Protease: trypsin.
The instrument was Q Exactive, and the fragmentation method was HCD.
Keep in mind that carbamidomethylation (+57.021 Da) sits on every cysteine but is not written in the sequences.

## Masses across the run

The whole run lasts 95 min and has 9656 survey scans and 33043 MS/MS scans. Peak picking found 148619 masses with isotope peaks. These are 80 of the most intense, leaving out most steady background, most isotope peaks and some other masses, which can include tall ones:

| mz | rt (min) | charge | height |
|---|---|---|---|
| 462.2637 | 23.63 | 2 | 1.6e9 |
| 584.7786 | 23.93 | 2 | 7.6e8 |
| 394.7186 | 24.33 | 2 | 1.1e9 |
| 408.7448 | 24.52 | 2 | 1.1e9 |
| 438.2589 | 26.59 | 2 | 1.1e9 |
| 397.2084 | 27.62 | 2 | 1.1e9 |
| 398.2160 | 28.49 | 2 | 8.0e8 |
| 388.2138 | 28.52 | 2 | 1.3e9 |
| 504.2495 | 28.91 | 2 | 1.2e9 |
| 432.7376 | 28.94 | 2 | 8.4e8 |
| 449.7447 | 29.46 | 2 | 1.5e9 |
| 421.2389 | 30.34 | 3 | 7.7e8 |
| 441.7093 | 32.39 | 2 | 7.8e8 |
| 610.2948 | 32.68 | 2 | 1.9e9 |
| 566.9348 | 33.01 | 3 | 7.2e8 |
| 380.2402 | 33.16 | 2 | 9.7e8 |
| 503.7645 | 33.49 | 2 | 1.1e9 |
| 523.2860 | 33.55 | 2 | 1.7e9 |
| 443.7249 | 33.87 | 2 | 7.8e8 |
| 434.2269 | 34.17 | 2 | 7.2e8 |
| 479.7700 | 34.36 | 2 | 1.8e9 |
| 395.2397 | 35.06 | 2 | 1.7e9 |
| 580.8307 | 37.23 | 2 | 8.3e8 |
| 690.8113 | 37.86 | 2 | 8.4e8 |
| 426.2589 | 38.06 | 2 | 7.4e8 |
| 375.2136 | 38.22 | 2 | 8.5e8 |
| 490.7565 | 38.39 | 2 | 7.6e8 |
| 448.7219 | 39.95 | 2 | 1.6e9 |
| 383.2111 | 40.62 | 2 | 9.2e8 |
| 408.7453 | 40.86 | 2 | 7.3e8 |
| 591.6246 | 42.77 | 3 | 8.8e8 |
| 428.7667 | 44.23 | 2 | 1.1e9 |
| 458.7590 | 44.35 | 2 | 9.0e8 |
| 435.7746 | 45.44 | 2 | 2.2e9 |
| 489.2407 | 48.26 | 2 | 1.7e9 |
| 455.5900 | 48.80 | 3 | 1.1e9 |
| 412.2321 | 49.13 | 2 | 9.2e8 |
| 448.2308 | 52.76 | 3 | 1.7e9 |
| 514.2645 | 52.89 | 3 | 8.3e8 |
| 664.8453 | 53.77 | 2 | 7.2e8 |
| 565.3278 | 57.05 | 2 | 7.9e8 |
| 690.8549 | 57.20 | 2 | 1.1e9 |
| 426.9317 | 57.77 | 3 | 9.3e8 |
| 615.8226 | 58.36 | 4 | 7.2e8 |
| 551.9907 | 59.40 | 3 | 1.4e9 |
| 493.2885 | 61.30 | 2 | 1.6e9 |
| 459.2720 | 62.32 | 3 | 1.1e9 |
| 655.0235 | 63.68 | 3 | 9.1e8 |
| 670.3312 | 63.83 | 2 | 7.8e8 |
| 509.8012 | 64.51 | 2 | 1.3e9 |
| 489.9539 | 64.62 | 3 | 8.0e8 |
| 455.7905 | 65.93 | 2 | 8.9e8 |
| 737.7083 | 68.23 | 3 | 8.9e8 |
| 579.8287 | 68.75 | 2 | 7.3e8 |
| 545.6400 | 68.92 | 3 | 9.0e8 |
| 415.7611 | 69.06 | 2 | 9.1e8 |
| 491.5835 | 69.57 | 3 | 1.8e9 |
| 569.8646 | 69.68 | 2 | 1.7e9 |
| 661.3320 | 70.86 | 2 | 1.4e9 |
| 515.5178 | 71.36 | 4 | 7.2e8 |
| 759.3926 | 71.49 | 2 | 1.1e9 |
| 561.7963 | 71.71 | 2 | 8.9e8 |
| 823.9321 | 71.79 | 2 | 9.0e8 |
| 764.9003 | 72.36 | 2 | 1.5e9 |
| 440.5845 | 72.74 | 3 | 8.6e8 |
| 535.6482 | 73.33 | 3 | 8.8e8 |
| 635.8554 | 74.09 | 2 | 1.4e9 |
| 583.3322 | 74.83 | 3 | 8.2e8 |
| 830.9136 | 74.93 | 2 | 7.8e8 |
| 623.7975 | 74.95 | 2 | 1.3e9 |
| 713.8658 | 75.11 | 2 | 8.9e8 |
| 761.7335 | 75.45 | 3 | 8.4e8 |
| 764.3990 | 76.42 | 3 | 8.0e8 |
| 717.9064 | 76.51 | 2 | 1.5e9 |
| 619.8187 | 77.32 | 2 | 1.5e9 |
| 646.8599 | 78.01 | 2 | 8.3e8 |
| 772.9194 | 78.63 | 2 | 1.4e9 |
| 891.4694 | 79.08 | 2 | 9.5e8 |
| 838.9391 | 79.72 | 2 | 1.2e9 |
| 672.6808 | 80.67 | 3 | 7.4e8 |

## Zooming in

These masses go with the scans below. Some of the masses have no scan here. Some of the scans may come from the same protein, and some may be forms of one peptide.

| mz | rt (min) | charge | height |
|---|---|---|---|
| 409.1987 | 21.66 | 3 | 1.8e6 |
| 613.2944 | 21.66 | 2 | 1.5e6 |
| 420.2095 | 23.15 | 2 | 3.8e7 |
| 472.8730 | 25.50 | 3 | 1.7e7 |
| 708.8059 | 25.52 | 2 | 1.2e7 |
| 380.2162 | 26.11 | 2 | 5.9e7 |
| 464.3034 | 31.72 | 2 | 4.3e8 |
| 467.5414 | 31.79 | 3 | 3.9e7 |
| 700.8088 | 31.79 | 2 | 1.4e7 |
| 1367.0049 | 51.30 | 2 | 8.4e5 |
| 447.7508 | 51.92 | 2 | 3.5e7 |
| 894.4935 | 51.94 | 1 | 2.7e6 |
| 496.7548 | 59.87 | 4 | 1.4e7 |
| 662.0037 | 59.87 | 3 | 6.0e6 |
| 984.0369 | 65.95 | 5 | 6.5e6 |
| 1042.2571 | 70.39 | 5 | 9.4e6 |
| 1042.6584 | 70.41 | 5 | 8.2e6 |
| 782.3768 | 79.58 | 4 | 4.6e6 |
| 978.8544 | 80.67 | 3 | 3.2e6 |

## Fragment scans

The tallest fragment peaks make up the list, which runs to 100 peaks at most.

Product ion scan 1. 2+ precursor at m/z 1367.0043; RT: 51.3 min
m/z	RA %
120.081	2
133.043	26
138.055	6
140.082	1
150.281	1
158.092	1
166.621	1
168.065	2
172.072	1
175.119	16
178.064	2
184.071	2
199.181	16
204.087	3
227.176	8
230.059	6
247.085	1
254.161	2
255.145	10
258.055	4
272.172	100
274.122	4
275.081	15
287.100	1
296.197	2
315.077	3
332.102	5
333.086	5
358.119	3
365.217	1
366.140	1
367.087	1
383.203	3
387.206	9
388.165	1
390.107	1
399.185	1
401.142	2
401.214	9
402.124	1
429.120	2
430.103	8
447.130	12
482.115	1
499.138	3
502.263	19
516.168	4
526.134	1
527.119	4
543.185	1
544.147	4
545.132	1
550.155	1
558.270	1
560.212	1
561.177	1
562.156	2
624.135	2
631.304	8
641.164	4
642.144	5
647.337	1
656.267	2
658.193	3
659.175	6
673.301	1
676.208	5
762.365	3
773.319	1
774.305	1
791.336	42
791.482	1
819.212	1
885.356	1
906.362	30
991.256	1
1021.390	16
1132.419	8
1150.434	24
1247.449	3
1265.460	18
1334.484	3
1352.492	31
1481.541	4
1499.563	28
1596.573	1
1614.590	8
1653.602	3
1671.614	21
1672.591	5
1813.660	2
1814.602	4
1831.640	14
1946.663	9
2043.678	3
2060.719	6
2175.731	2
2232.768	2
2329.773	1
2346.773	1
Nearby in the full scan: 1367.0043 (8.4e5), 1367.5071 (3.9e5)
Top candidate: LLCNGDNDCGDFSDEDDCETEPR (99%)
Fragment ions:
F immonium: 120.081
C(cam) immonium: 133.043
y1-NH3: 158.092
internal NG: 172.072
y1: 175.119
a2: 199.181
b2: 227.176
internal CN-CO: 247.085
y2-H2O: 254.161
y2-NH3: 255.145
y2: 272.172
internal LC: 274.122
internal CN: 275.081
internal NGD: 287.100
internal CNG: 332.102
internal DCG: 333.086
y3-H2O: 383.203
b3: 387.206
internal LCN: 388.165
internal NDC: 390.107
internal NGDN: 401.142
y3: 401.214
internal GDND: 402.124
internal CNGD: 447.130
y4: 502.263
b5: 558.270
y5: 631.304
b6-NH3: 656.267
b6: 673.301
y6-H2O: 773.319
y6-NH3: 774.305
y6: 791.336
y7: 906.362
y8: 1021.390
y9-H2O: 1132.419
y9: 1150.434
y10-H2O: 1247.449
y10: 1265.460
y11-H2O: 1334.484
y11: 1352.492
y12-H2O: 1481.541
y12: 1499.563
y13-H2O: 1596.573
y13: 1614.590
y14-H2O: 1653.602
y14: 1671.614
y15-NH3: 1814.602
y15: 1831.640
y16: 1946.663
y17-NH3: 2043.678
y17: 2060.719
y18: 2175.731
y19: 2232.768
y20-NH3: 2329.773

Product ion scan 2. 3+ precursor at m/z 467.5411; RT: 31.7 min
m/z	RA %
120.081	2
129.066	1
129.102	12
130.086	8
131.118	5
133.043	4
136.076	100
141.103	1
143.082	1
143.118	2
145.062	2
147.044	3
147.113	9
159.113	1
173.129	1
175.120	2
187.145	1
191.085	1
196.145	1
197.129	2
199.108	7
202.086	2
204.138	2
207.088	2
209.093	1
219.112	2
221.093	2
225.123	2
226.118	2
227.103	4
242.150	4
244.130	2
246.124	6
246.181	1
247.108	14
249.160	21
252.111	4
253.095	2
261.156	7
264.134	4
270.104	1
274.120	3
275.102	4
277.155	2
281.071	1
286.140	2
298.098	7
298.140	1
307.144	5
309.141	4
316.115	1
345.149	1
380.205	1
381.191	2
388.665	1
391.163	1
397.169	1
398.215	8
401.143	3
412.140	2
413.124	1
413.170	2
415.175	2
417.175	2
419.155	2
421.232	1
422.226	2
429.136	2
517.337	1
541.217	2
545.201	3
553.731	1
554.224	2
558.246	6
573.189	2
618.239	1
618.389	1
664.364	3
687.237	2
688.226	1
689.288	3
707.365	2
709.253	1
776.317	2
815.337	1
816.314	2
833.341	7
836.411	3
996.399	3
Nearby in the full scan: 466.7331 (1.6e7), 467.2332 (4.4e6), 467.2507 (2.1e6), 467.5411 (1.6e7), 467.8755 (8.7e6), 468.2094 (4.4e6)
Top candidate: YLQYGSMCHNK (99%)
Fragment ions:
y1-H2O: 129.102
y1-NH3: 130.086
C(cam) immonium: 133.043
Y immonium: 136.076
internal GS: 145.062
y1: 147.113
internal YG: 221.093
internal LQ: 242.150
y2-NH3: 244.130
a2: 249.160
internal HN: 252.111
y2: 261.156
internal CH-CO: 270.104
b2: 277.155
internal CH: 298.098
y5++: 345.149
y3-H2O: 380.205
y3-NH3: 381.191
y6++: 388.665
y3: 398.215
internal CHN: 412.140
y7++: 417.175
internal MCH: 429.136
y4-NH3: 541.217
y9-H2O++: 553.731
y9-NH3++: 554.224
y4: 558.246
y5: 689.288
y6: 776.317
y7-H2O: 815.337
y7-NH3: 816.314
y7: 833.341
y8: 996.399

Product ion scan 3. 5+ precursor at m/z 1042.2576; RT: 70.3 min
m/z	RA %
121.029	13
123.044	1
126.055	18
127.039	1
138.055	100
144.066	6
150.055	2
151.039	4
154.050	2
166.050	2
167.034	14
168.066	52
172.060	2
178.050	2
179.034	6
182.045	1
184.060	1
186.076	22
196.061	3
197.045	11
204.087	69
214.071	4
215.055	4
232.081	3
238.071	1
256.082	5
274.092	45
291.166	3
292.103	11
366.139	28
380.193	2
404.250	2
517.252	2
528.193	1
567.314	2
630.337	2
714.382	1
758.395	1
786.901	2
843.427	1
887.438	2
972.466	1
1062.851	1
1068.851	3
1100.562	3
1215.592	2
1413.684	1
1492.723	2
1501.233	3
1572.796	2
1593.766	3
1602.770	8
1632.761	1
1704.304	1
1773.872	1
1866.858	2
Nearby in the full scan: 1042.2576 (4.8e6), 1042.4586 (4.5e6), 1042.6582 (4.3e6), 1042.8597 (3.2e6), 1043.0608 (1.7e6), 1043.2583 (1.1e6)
Top candidate: ELHHLQEQN(+2204.77)VSNPFLDKEEFYIGSK selected as M+1 (90%)
Fragment ions:
ox HexNAc fragment: 138.055
ox HexNAc fragment: 144.066
ox HexNAc-2H2O: 168.066
ox HexNAc-H2O: 186.076
ox HexNAc: 204.087
ox NeuAc-H2O: 274.092
y3: 291.166
ox NeuAc: 292.103
ox HexHexNAc: 366.139
b3: 380.193
y4: 404.250
b4: 517.252
ox Hex2HexNAc: 528.193
y5: 567.314
b5: 630.337
y6: 714.382
b6: 758.395
y13++: 786.901
y7: 843.427
b7: 887.438
y8: 972.466
Y1+++: 1068.851
y9: 1100.562
y10: 1215.592
Y0++: 1501.233
y13: 1572.796
Y1++: 1602.770
Y2++: 1704.304
y15: 1773.872

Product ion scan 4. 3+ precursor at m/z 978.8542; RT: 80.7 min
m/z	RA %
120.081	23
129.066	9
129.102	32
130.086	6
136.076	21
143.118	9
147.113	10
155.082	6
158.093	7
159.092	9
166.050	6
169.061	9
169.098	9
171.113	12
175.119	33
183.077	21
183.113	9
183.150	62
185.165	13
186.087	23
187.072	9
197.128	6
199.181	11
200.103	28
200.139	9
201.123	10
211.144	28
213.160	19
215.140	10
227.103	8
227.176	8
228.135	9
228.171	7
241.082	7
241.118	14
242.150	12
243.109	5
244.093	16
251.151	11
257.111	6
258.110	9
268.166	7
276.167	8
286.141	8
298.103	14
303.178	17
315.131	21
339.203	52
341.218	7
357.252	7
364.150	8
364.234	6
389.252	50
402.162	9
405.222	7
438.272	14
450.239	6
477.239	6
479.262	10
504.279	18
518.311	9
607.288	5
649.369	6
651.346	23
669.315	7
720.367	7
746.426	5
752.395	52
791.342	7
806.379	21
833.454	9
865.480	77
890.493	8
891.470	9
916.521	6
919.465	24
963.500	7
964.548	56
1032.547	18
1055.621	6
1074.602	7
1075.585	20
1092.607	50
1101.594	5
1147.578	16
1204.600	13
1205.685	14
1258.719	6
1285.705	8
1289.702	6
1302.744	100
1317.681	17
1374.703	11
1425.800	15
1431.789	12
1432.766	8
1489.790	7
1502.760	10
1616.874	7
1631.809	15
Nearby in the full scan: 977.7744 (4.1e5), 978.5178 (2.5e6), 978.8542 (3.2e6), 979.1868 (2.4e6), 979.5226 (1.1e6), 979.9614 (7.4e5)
Top candidate: AQDSPAVHLIN(+0.98)GLGQEPIQVLTFDLTR selected as M+1 (90%)
Fragment ions:
F immonium: 120.081
internal AV-CO: 143.118
y1-NH3: 158.093
internal PA: 169.098
internal AV: 171.113
y1: 175.119
b2-NH3: 183.077
internal PI-CO: 183.150
internal VL-CO: 185.165
internal GQ: 186.087
internal LT-H2O: 197.128
internal LI-CO: 199.181
b2: 200.103
internal QV-CO: 200.139
internal PI: 211.144
internal VL: 213.160
internal LT: 215.140
internal EP: 227.103
internal LI: 227.176
internal QV: 228.135
internal IQ: 242.150
internal QD: 244.093
internal HL: 251.151
internal QE: 258.110
internal PAV: 268.166
y2: 276.167
internal IN(+0.98)G: 286.141
b3-NH3: 298.103
b3: 315.131
internal PIQ: 339.203
internal IQV: 341.218
internal TFD: 364.150
internal HLI: 364.234
y3: 389.252
b4: 402.162
internal PAVH: 405.222
internal PIQV: 438.272
internal LTFD: 477.239
internal HLIN(+0.98): 479.262
y4: 504.279
internal PAVHL: 518.311
y5: 651.346
b7: 669.315
y6: 752.395
b8: 806.379
y7: 865.480
a9: 891.470
b9: 919.465
y8: 964.548
b10: 1032.547
y9-H2O: 1074.602
y9-NH3: 1075.585
y9: 1092.607
b11: 1147.578
b12: 1204.600
y10: 1205.685
y11: 1302.744
b13: 1317.681
b14: 1374.703
y12: 1431.789
b15: 1502.760
y14: 1616.874
b16: 1631.809

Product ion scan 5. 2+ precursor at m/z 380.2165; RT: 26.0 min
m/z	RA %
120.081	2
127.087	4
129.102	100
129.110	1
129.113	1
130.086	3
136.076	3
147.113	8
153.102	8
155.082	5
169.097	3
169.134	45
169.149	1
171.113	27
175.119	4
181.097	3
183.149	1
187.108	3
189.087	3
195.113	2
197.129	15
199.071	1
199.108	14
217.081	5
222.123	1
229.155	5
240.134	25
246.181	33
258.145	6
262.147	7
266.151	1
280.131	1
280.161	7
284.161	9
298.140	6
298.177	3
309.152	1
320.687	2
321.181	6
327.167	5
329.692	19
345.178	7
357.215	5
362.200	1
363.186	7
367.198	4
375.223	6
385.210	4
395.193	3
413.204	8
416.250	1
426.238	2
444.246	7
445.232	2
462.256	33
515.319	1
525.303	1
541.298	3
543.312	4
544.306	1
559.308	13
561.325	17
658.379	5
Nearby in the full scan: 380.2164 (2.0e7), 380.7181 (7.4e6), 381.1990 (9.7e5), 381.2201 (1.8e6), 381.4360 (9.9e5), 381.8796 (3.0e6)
Top candidate: SPLSEVK (35%); SLPSEVK (10%); TPVLSDK (10%); anything else (45%)
Fragment ions, assuming the first:
y1-H2O: 129.102
y1-NH3: 130.086
y1: 147.113
y2-NH3: 229.155
y2: 246.181
b3: 298.177
y3-H2O: 357.215
b4-H2O: 367.198
y3: 375.223
b4: 385.210
y4-H2O: 444.246
y4-NH3: 445.232
y4: 462.256

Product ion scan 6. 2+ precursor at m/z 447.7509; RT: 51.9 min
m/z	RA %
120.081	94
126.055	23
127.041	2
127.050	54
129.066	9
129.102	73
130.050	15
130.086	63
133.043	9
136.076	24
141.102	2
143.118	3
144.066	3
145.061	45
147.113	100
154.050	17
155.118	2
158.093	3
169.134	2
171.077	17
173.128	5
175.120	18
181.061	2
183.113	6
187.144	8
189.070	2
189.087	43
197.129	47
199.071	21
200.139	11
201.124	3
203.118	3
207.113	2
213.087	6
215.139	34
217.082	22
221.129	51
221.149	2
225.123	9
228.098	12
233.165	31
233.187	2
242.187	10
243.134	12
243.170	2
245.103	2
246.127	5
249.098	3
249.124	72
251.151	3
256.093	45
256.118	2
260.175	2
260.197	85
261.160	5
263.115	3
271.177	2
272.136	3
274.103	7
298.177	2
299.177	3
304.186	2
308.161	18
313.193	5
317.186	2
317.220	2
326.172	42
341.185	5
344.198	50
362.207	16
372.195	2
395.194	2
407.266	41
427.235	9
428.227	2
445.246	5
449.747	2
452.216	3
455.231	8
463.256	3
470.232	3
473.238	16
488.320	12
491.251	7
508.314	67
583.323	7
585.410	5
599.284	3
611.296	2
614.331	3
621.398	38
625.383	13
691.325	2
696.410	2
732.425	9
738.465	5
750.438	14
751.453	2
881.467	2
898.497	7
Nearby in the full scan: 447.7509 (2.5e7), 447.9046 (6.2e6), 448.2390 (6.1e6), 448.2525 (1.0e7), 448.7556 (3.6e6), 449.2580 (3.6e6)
Top candidate: GSEITFIK (99%)
Fragment ions:
F immonium: 120.081
b2-H2O: 127.050
y1-H2O: 129.102
y1-NH3: 130.086
b2: 145.061
y1: 147.113
internal IT-CO: 187.144
internal IT-H2O: 197.129
internal IT: 215.139
internal TF-CO: 221.129
internal EI-H2O: 225.123
internal FI-CO: 233.165
y2-H2O: 242.187
internal EI: 243.134
y2-NH3: 243.170
internal TF: 249.124
b3-H2O: 256.093
y2: 260.197
internal FI: 261.160
b3: 274.103
internal ITF-H2O: 344.198
internal ITF: 362.207
y3: 407.266
internal EITF: 491.251
y4: 508.314
y5: 621.398
y6-H2O: 732.425
y6: 750.438
Likely also present: SENICIHSIIR (3+, m/z 447.90): y1 175.120, b2 217.082, y4 488.320, y5 625.383, y6 738.465, y7 898.497

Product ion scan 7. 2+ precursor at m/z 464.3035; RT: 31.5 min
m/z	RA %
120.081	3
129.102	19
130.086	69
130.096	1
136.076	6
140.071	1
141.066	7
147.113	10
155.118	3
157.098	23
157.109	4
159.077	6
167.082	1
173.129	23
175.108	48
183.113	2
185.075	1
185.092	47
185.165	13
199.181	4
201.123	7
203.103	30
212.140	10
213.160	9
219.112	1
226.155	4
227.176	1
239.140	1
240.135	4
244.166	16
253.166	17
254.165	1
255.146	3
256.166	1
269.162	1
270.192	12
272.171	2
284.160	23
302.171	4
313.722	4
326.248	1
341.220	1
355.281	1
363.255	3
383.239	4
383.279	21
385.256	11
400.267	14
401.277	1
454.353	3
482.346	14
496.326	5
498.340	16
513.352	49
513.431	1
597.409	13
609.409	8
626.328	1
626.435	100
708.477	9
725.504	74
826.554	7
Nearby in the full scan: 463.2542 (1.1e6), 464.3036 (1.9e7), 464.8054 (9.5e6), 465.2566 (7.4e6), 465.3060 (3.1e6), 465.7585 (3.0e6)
Top candidate: TTVLIRPK (99%)
Fragment ions:
y1-H2O: 129.102
y1-NH3: 130.086
y1: 147.113
internal TV-CO: 173.129
a2: 175.108
internal TV-H2O: 183.113
b2-H2O: 185.092
internal VL-CO: 185.165
internal LI-CO: 199.181
internal TV: 201.123
b2: 203.103
internal VL: 213.160
y2-H2O: 226.155
internal LI: 227.176
y2: 244.166
internal IR: 270.192
b3-H2O: 284.160
b3: 302.171
y5++: 313.722
y6++: 363.255
y3-NH3: 383.239
internal LIR: 383.279
y3: 400.267
internal VLIR: 482.346
y4-NH3: 496.326
y4: 513.352
y5-NH3: 609.409
y5: 626.435
y6-NH3: 708.477
y6: 725.504
y7: 826.554

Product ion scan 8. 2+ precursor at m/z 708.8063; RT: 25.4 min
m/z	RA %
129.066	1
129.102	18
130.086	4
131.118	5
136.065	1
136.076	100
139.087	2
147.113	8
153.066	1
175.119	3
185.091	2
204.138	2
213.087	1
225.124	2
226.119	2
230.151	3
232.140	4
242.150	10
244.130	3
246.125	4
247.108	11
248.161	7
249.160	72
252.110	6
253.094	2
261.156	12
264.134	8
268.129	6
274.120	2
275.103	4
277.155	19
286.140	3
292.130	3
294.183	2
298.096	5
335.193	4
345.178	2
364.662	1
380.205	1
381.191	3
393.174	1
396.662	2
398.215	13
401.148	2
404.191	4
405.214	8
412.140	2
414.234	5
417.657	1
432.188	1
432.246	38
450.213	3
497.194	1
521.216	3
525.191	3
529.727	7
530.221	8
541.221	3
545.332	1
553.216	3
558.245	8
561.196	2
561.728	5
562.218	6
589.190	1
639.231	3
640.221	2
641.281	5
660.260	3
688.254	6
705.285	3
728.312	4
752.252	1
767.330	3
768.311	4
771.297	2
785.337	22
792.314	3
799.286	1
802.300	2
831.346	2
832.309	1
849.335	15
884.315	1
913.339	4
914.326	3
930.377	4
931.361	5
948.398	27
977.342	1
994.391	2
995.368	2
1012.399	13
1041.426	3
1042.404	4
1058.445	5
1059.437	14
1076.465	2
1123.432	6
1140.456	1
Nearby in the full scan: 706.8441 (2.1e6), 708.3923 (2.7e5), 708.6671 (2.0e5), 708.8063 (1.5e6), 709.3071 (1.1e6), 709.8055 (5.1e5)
Relative to scan 2, this peptide measures about 16.00 Da heavier. Shared peaks include scan 2's b2, y1, y2, y3 and y4. Shifted by that mass, divided by the ion's charge: scan 2's y5 to 705.285, y6 to 792.314, y6++ to 396.662, y7 to 849.335, y8 to 1012.399.
Top candidate: YLQYGSM(+15.99)CHNK (99%)
Fragment ions:
y1-H2O: 129.102
y1-NH3: 130.086
Y immonium: 136.076
y1: 147.113
internal LQ: 242.150
y2-NH3: 244.130
a2: 249.160
internal HN: 252.110
y2: 261.156
internal QY-CO: 264.134
b2: 277.155
internal QY: 292.130
internal CH: 298.096
y6-CH4SO++: 364.662
y3-H2O: 380.205
y3-NH3: 381.191
y6++: 396.662
y3: 398.215
b3: 405.214
internal CHN: 412.140
y4-NH3: 541.221
y4: 558.245
y9-H2O++: 561.728
y9-NH3++: 562.218
y5-CH4SO: 641.281
y5-NH3: 688.254
y5: 705.285
y6-CH4SO: 728.312
y7-CH4SO: 785.337
y6: 792.314
y7-NH3: 832.309
y7: 849.335
y8-CH4SO: 948.398
y8-H2O: 994.391
y8-NH3: 995.368
y8: 1012.399
y9-CH4SO: 1076.465
y9-NH3: 1123.432
y9: 1140.456

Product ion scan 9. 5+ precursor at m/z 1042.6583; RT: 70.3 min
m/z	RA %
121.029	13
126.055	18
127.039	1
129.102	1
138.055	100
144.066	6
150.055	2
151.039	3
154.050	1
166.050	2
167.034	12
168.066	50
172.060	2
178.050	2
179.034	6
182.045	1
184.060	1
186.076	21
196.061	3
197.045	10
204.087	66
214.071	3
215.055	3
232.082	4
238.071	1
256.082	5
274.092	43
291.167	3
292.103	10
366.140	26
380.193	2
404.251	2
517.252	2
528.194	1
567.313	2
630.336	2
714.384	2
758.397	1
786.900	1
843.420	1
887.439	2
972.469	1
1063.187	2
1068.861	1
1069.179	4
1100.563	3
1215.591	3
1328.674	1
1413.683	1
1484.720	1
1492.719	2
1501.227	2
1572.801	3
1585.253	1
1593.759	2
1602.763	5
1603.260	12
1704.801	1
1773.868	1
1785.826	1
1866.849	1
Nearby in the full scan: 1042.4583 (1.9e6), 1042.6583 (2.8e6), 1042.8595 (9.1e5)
Top candidate: ELHHLQEQNVSNPFLDKEEFYIGSK, glycosylated (about 2206 Da of glycan, composition uncertain), taking the precursor as the M+2 isotope peak (90%)
Fragment ions:
y1-H2O: 129.102
ox HexNAc fragment: 138.055
ox HexNAc fragment: 144.066
ox HexNAc-2H2O: 168.066
ox HexNAc-H2O: 186.076
ox HexNAc: 204.087
ox NeuAc-H2O: 274.092
y3: 291.167
ox NeuAc: 292.103
ox HexHexNAc: 366.140
b3: 380.193
y4: 404.251
b4: 517.252
ox Hex2HexNAc: 528.194
y5: 567.313
b5: 630.336
y6: 714.384
b6: 758.397
y13++: 786.900
y7: 843.420
b7: 887.439
y8: 972.469
Y1+++: 1068.861
y9: 1100.563
y10: 1215.591
y11: 1328.674
Y0++: 1501.227
y13: 1572.801
y15: 1773.868

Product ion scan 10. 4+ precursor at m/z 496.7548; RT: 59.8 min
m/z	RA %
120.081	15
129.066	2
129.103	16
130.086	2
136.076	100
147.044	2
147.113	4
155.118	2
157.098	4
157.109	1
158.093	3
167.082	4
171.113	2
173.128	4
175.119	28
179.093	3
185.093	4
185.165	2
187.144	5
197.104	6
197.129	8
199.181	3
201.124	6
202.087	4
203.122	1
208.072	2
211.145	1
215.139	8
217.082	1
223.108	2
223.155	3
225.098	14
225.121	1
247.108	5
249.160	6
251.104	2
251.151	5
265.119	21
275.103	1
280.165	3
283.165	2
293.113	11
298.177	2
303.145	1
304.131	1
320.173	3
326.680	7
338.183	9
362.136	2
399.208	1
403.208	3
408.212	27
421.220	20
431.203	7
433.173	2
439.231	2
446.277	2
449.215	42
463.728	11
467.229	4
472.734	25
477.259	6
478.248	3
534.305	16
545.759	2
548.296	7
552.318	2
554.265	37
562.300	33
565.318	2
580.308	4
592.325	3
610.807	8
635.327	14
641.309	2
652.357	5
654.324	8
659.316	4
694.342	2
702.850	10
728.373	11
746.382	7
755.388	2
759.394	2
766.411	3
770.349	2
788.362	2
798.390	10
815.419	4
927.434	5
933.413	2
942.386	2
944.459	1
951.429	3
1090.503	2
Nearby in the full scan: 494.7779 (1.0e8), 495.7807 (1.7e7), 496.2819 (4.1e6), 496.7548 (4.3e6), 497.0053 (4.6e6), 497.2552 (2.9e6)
Top candidate: ELSHLPSLYEYSAYRR (99%)
Fragment ions:
Y immonium: 136.076
internal PS-CO: 157.098
y1-H2O: 157.109
y1-NH3: 158.093
internal PS-H2O: 167.082
internal LS-CO: 173.128
y1: 175.119
internal PS: 185.093
internal SH-CO: 197.104
internal LS: 201.124
internal LP: 211.145
a2: 215.139
internal YS-CO: 223.108
internal HL-CO: 223.155
internal SH: 225.098
b2-H2O: 225.121
internal YS: 251.104
internal HL: 251.151
internal YE-CO: 265.119
internal YE-H2O: 275.103
internal LPS-H2O: 280.165
y4++: 283.165
internal YE: 293.113
internal LPS: 298.177
internal YR: 320.173
y5++: 326.680
internal LSH: 338.183
y6-H2O++: 399.208
y6++: 408.212
a4: 439.231
b4-H2O: 449.215
y7-H2O++: 463.728
b4: 467.229
y7++: 472.734
y3-NH3: 477.259
y4-NH3: 548.296
a5: 552.318
y8++: 554.265
b5-H2O: 562.300
y4: 565.318
b5: 580.308
y9++: 610.807
y5-NH3: 635.327
y5: 652.357
y10++: 654.324
y11-NH3++: 694.342
y11++: 702.850
b7-H2O: 746.382
y12++: 759.394
y6-NH3: 798.390
y6: 815.419
y7-NH3: 927.434
y7: 944.459
y8-NH3: 1090.503

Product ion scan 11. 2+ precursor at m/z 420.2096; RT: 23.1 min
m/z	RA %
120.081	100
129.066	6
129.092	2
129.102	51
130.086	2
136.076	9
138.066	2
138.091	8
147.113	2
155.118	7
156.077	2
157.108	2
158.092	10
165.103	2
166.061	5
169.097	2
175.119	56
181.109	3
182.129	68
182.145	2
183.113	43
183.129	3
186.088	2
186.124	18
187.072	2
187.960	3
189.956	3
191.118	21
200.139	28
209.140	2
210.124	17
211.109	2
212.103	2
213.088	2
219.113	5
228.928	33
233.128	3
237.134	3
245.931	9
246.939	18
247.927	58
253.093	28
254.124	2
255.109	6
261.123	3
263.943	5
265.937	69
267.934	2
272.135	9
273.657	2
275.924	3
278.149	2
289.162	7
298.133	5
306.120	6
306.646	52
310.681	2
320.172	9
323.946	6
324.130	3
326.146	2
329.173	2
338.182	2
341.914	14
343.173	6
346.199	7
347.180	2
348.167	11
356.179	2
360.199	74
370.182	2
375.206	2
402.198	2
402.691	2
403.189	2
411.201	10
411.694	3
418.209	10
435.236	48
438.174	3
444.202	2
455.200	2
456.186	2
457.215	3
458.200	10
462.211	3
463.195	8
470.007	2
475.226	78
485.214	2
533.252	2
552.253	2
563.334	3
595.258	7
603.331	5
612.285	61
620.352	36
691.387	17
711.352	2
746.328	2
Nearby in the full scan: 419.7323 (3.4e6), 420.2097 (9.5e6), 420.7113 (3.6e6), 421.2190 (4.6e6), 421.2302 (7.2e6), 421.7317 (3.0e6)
Top candidate: QVHDANR (99%)
Fragment ions:
y1-H2O: 157.108
y1-NH3: 158.092
y1: 175.119
a2: 200.139
b2-H2O: 210.124
b2-NH3: 211.109
y2-NH3: 272.135
y2: 289.162
y5-NH3++: 298.133
y5++: 306.646
internal HDA: 324.130
y3-NH3: 343.173
b3-H2O: 347.180
b3-NH3: 348.167
y6++: 356.179
y3: 360.199
parent-H2O++: 411.201
parent-NH3++: 411.694
internal HDAN: 438.174
y4-H2O: 457.215
y4-NH3: 458.200
b4-H2O: 462.211
b4-NH3: 463.195
y4: 475.226
y5-NH3: 595.258
y5: 612.285
y6: 711.352

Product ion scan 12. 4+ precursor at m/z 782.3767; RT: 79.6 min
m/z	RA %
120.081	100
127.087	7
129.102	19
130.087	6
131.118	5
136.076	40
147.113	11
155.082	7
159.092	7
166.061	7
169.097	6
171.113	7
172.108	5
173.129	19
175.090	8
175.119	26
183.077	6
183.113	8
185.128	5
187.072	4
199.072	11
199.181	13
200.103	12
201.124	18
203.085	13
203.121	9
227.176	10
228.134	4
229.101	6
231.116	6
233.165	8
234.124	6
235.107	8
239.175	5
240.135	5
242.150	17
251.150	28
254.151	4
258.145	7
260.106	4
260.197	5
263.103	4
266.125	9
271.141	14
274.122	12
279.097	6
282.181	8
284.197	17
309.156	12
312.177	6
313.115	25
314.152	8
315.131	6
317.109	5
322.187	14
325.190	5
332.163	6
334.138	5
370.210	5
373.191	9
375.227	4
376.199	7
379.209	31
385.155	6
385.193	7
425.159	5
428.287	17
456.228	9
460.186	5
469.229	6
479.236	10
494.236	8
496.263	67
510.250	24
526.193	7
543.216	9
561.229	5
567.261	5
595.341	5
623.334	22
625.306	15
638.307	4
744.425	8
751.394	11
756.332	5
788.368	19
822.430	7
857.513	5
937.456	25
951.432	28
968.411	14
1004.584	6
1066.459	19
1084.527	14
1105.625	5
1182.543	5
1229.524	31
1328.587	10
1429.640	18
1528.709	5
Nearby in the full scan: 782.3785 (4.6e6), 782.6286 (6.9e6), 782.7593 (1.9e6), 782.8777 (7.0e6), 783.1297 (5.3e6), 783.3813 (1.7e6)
Top candidate: IHQMLQADFLQAAMVTVYDYYEPSHR (99%)
Fragment ions:
F immonium: 120.081
Y immonium: 136.076
internal QA-CO: 172.108
internal VT-CO: 173.129
internal AM-CO: 175.090
y1: 175.119
internal VT-H2O: 183.113
internal AD: 187.072
internal QA: 200.103
internal VT: 201.124
internal AM: 203.085
internal MV-CO: 203.121
internal MV: 231.116
internal DF-CO: 235.107
internal LQ: 242.150
b2: 251.150
internal QM: 260.106
internal DF: 263.103
internal HQ: 266.125
internal QAA: 271.141
internal AAM: 274.122
internal YD: 279.097
y2: 312.177
internal MVT-H2O: 314.152
internal QAD: 315.131
internal MVT: 332.163
internal ADF: 334.138
internal QML: 373.191
b6++: 376.199
b3: 379.209
b8++: 469.229
y4-NH3: 479.236
y4: 496.263
b4: 510.250
a5: 595.341
b5: 623.334
y5: 625.306
b6: 751.394
y6: 788.368
b7: 822.430
b8: 937.456
y7: 951.432
y8: 1066.459
b9: 1084.527
y9: 1229.524
y10: 1328.587
y11: 1429.640
y12: 1528.709

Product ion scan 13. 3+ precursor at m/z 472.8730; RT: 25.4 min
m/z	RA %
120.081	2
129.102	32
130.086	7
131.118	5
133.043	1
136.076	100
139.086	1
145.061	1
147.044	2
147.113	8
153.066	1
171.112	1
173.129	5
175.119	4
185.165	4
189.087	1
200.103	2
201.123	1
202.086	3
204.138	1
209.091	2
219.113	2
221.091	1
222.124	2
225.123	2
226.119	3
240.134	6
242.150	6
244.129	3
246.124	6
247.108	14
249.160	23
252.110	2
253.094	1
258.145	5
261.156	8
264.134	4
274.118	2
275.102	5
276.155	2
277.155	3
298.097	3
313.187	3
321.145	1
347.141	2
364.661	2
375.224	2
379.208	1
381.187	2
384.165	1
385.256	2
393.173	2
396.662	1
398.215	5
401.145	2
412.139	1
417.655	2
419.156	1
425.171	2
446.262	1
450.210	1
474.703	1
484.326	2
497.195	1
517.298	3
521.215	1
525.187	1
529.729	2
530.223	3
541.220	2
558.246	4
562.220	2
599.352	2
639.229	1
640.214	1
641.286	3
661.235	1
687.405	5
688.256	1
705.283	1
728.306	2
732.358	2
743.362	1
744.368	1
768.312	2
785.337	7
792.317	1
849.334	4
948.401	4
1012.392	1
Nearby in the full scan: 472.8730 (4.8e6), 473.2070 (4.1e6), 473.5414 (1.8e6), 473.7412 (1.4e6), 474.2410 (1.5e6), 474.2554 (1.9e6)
The same neutral mass as scan 8, in a different charge state and at about the same time. Shared peaks include scan 8's y2, y3, y4, y5, y6, y6++, y7 and y8.
Top candidate: YLQYGSM(+15.99)CHNK (99%)
Fragment ions:
y1-H2O: 129.102
y1-NH3: 130.086
C(cam) immonium: 133.043
Y immonium: 136.076
internal GS: 145.061
y1: 147.113
internal YG: 221.091
internal LQ: 242.150
y2-NH3: 244.129
a2: 249.160
internal HN: 252.110
y2: 261.156
b2: 277.155
internal CH: 298.097
y6-CH4SO++: 364.661
y3-NH3: 381.187
y7-CH4SO++: 393.173
y6++: 396.662
y3: 398.215
internal CHN: 412.139
y7++: 425.171
y4-NH3: 541.220
y4: 558.246
y9-NH3++: 562.220
y5-CH4SO: 641.286
y5-NH3: 688.256
y5: 705.283
y7-CH4SO: 785.337
y6: 792.317
y7: 849.334
y8-CH4SO: 948.401
y8: 1012.392
Likely also present: EKGLAAVEK (2+, m/z 472.77): b2 258.145, y2 276.155, y3 375.224, y4 446.262, y5 517.298, y7 687.405

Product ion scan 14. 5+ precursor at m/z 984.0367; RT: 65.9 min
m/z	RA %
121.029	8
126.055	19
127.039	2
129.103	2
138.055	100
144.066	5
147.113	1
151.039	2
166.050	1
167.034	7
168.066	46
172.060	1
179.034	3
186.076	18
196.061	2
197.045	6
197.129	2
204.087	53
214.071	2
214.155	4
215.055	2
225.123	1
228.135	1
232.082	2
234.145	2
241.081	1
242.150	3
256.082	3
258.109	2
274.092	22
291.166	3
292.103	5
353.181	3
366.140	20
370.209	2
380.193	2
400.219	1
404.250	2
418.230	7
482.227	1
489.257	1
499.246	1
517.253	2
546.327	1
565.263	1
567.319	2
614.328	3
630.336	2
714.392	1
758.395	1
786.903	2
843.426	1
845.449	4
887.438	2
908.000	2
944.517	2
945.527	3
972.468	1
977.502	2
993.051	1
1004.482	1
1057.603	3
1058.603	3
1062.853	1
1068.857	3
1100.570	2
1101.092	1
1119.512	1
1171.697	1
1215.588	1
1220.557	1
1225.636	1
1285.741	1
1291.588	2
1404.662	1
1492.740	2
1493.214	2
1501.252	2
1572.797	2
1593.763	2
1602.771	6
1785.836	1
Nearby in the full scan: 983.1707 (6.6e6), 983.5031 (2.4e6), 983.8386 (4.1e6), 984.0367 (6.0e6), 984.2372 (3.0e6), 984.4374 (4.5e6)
Top candidate: ELHHLQEQN(+1913.68)VSNPFLDKEEFYIGSK selected as M+1 (90%)
Fragment ions:
y1-H2O: 129.103
ox HexNAc fragment: 138.055
ox HexNAc fragment: 144.066
y1: 147.113
ox HexNAc-2H2O: 168.066
ox HexNAc-H2O: 186.076
ox HexNAc: 204.087
internal LQ-CO: 214.155
b2-H2O: 225.123
y2: 234.145
internal LQ: 242.150
internal QE: 258.109
ox NeuAc-H2O: 274.092
y3: 291.166
ox NeuAc: 292.103
ox HexHexNAc: 366.140
b3: 380.193
y4: 404.250
a4: 489.257
b4-H2O: 499.246
b4: 517.253
y5: 567.319
b5: 630.336
b6: 758.395
y13++: 786.903
y7: 843.426
b7: 887.438
y8: 972.468
Y1+++: 1068.857
y9: 1100.570
y10: 1215.588
Y0++: 1501.252
y13: 1572.797
Y1++: 1602.771

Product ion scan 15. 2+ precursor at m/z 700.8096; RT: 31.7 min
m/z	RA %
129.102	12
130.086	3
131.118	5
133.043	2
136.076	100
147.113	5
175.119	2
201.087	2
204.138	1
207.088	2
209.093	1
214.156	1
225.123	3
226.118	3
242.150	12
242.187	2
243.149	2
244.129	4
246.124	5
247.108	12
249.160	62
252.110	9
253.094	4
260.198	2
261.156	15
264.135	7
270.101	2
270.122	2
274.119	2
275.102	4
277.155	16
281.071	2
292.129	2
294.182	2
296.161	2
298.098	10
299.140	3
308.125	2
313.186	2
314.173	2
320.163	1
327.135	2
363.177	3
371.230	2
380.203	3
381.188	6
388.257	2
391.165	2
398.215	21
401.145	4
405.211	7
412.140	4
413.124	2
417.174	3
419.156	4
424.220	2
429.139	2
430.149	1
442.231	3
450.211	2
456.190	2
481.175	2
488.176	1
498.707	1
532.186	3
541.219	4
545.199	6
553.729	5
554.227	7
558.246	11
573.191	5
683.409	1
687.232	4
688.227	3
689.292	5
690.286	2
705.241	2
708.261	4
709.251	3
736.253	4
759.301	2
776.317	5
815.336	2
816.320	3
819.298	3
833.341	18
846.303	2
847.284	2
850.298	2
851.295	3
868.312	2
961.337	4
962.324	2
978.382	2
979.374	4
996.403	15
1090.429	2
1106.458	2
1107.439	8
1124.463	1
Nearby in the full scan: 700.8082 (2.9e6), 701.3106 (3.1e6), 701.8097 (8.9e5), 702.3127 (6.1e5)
Same neutral mass as scan 2, in a different charge state and at about the same time. Recurring here: scan 2's y2, y3, y4, y5, y6, y7, y7++ and y8.
Top candidate: YLQYGSMCHNK (99%)
Fragment ions:
y1-H2O: 129.102
y1-NH3: 130.086
C(cam) immonium: 133.043
Y immonium: 136.076
y1: 147.113
internal LQ-CO: 214.156
internal LQ: 242.150
y2-NH3: 244.129
a2: 249.160
internal HN: 252.110
y2: 261.156
internal QY-CO: 264.135
internal CH-CO: 270.101
b2: 277.155
internal QY: 292.129
internal CH: 298.098
internal YGS: 308.125
y3-H2O: 380.203
y3-NH3: 381.188
y3: 398.215
b3: 405.211
internal CHN: 412.140
y7++: 417.174
internal MCH: 429.139
y8++: 498.707
y4-NH3: 541.219
y9-H2O++: 553.729
y9-NH3++: 554.227
y4: 558.246
y5: 689.292
y6: 776.317
y7-H2O: 815.336
y7-NH3: 816.320
y7: 833.341
y8-NH3: 979.374
y8: 996.403
y9-H2O: 1106.458
y9-NH3: 1107.439
y9: 1124.463

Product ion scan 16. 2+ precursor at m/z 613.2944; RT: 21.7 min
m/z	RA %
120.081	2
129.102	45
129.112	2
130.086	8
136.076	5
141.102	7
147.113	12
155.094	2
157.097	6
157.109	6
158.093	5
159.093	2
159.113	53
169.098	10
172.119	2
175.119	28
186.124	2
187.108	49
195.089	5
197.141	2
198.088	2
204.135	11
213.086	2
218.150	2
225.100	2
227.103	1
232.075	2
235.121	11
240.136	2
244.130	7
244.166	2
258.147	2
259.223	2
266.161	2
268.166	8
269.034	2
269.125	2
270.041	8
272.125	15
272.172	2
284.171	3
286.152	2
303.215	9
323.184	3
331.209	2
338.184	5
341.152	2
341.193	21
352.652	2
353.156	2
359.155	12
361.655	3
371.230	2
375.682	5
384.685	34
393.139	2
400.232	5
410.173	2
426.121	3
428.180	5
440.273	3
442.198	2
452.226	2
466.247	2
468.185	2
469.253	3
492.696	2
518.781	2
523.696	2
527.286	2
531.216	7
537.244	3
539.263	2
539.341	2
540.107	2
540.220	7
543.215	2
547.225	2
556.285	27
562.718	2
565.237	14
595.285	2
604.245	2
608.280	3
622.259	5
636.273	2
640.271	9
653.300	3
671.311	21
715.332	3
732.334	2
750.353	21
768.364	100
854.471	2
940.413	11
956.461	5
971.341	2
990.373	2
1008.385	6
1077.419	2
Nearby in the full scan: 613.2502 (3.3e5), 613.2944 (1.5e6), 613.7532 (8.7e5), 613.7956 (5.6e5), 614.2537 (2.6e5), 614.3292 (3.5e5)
Top candidate: VSVGDPN(+0.98)SQHGK (99%)
Fragment ions:
y1-H2O: 129.102
y1-NH3: 130.086
y1: 147.113
internal VG: 157.097
a2: 159.113
b2-H2O: 169.098
y2-H2O: 186.124
b2: 187.108
internal HG: 195.089
y2: 204.135
internal DP: 213.086
internal SVG: 244.130
b3-H2O: 268.166
internal VGD: 272.125
y3-H2O: 323.184
y3: 341.193
internal SQH: 353.156
internal SVGD: 359.155
y7-H2O++: 375.682
y7++: 384.685
internal PN(+0.98)SQ: 428.180
y8++: 442.198
y4-NH3: 452.226
internal N(+0.98)SQH: 468.185
y4: 469.253
y5-NH3: 539.263
y5: 556.285
internal PN(+0.98)SQH: 565.237
internal PN(+0.98)SQHG: 622.259
y6-H2O: 653.300
y6: 671.311
y7-H2O: 750.353
y7: 768.364
y9: 940.413

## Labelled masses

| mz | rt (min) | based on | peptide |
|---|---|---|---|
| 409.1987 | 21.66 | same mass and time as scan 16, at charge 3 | VSVGDPN(+0.98)SQHGK |
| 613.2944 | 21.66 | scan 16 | VSVGDPN(+0.98)SQHGK |
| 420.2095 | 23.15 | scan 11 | QVHDANR |
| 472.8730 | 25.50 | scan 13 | YLQYGSM(+15.99)CHNK |
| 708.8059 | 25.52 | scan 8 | YLQYGSM(+15.99)CHNK |
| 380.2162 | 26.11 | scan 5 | SPLSEVK (only a guess) |
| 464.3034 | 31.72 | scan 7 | TTVLIRPK |
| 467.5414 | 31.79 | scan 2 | YLQYGSMCHNK |
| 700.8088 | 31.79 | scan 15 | YLQYGSMCHNK |
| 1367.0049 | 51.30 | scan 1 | LLCNGDNDCGDFSDEDDCETEPR |
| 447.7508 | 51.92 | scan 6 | GSEITFIK |
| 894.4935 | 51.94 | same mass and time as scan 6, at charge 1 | GSEITFIK |
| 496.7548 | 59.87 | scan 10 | ELSHLPSLYEYSAYRR |
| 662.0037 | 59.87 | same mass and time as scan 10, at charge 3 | ELSHLPSLYEYSAYRR |
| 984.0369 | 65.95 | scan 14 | ELHHLQEQN(+1913.68)VSNPFLDKEEFYIGSK selected as M+1 |
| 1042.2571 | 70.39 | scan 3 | ELHHLQEQN(+2204.77)VSNPFLDKEEFYIGSK selected as M+1 |
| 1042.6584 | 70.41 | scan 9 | ELHHLQEQNVSNPFLDKEEFYIGSK carrying about 2206 Da of N-glycan of unsettled composition, taking the precursor as the M+2 isotope peak |
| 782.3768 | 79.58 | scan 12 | IHQMLQADFLQAAMVTVYDYYEPSHR |
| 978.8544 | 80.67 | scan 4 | AQDSPAVHLIN(+0.98)GLGQEPIQVLTFDLTR selected as M+1 |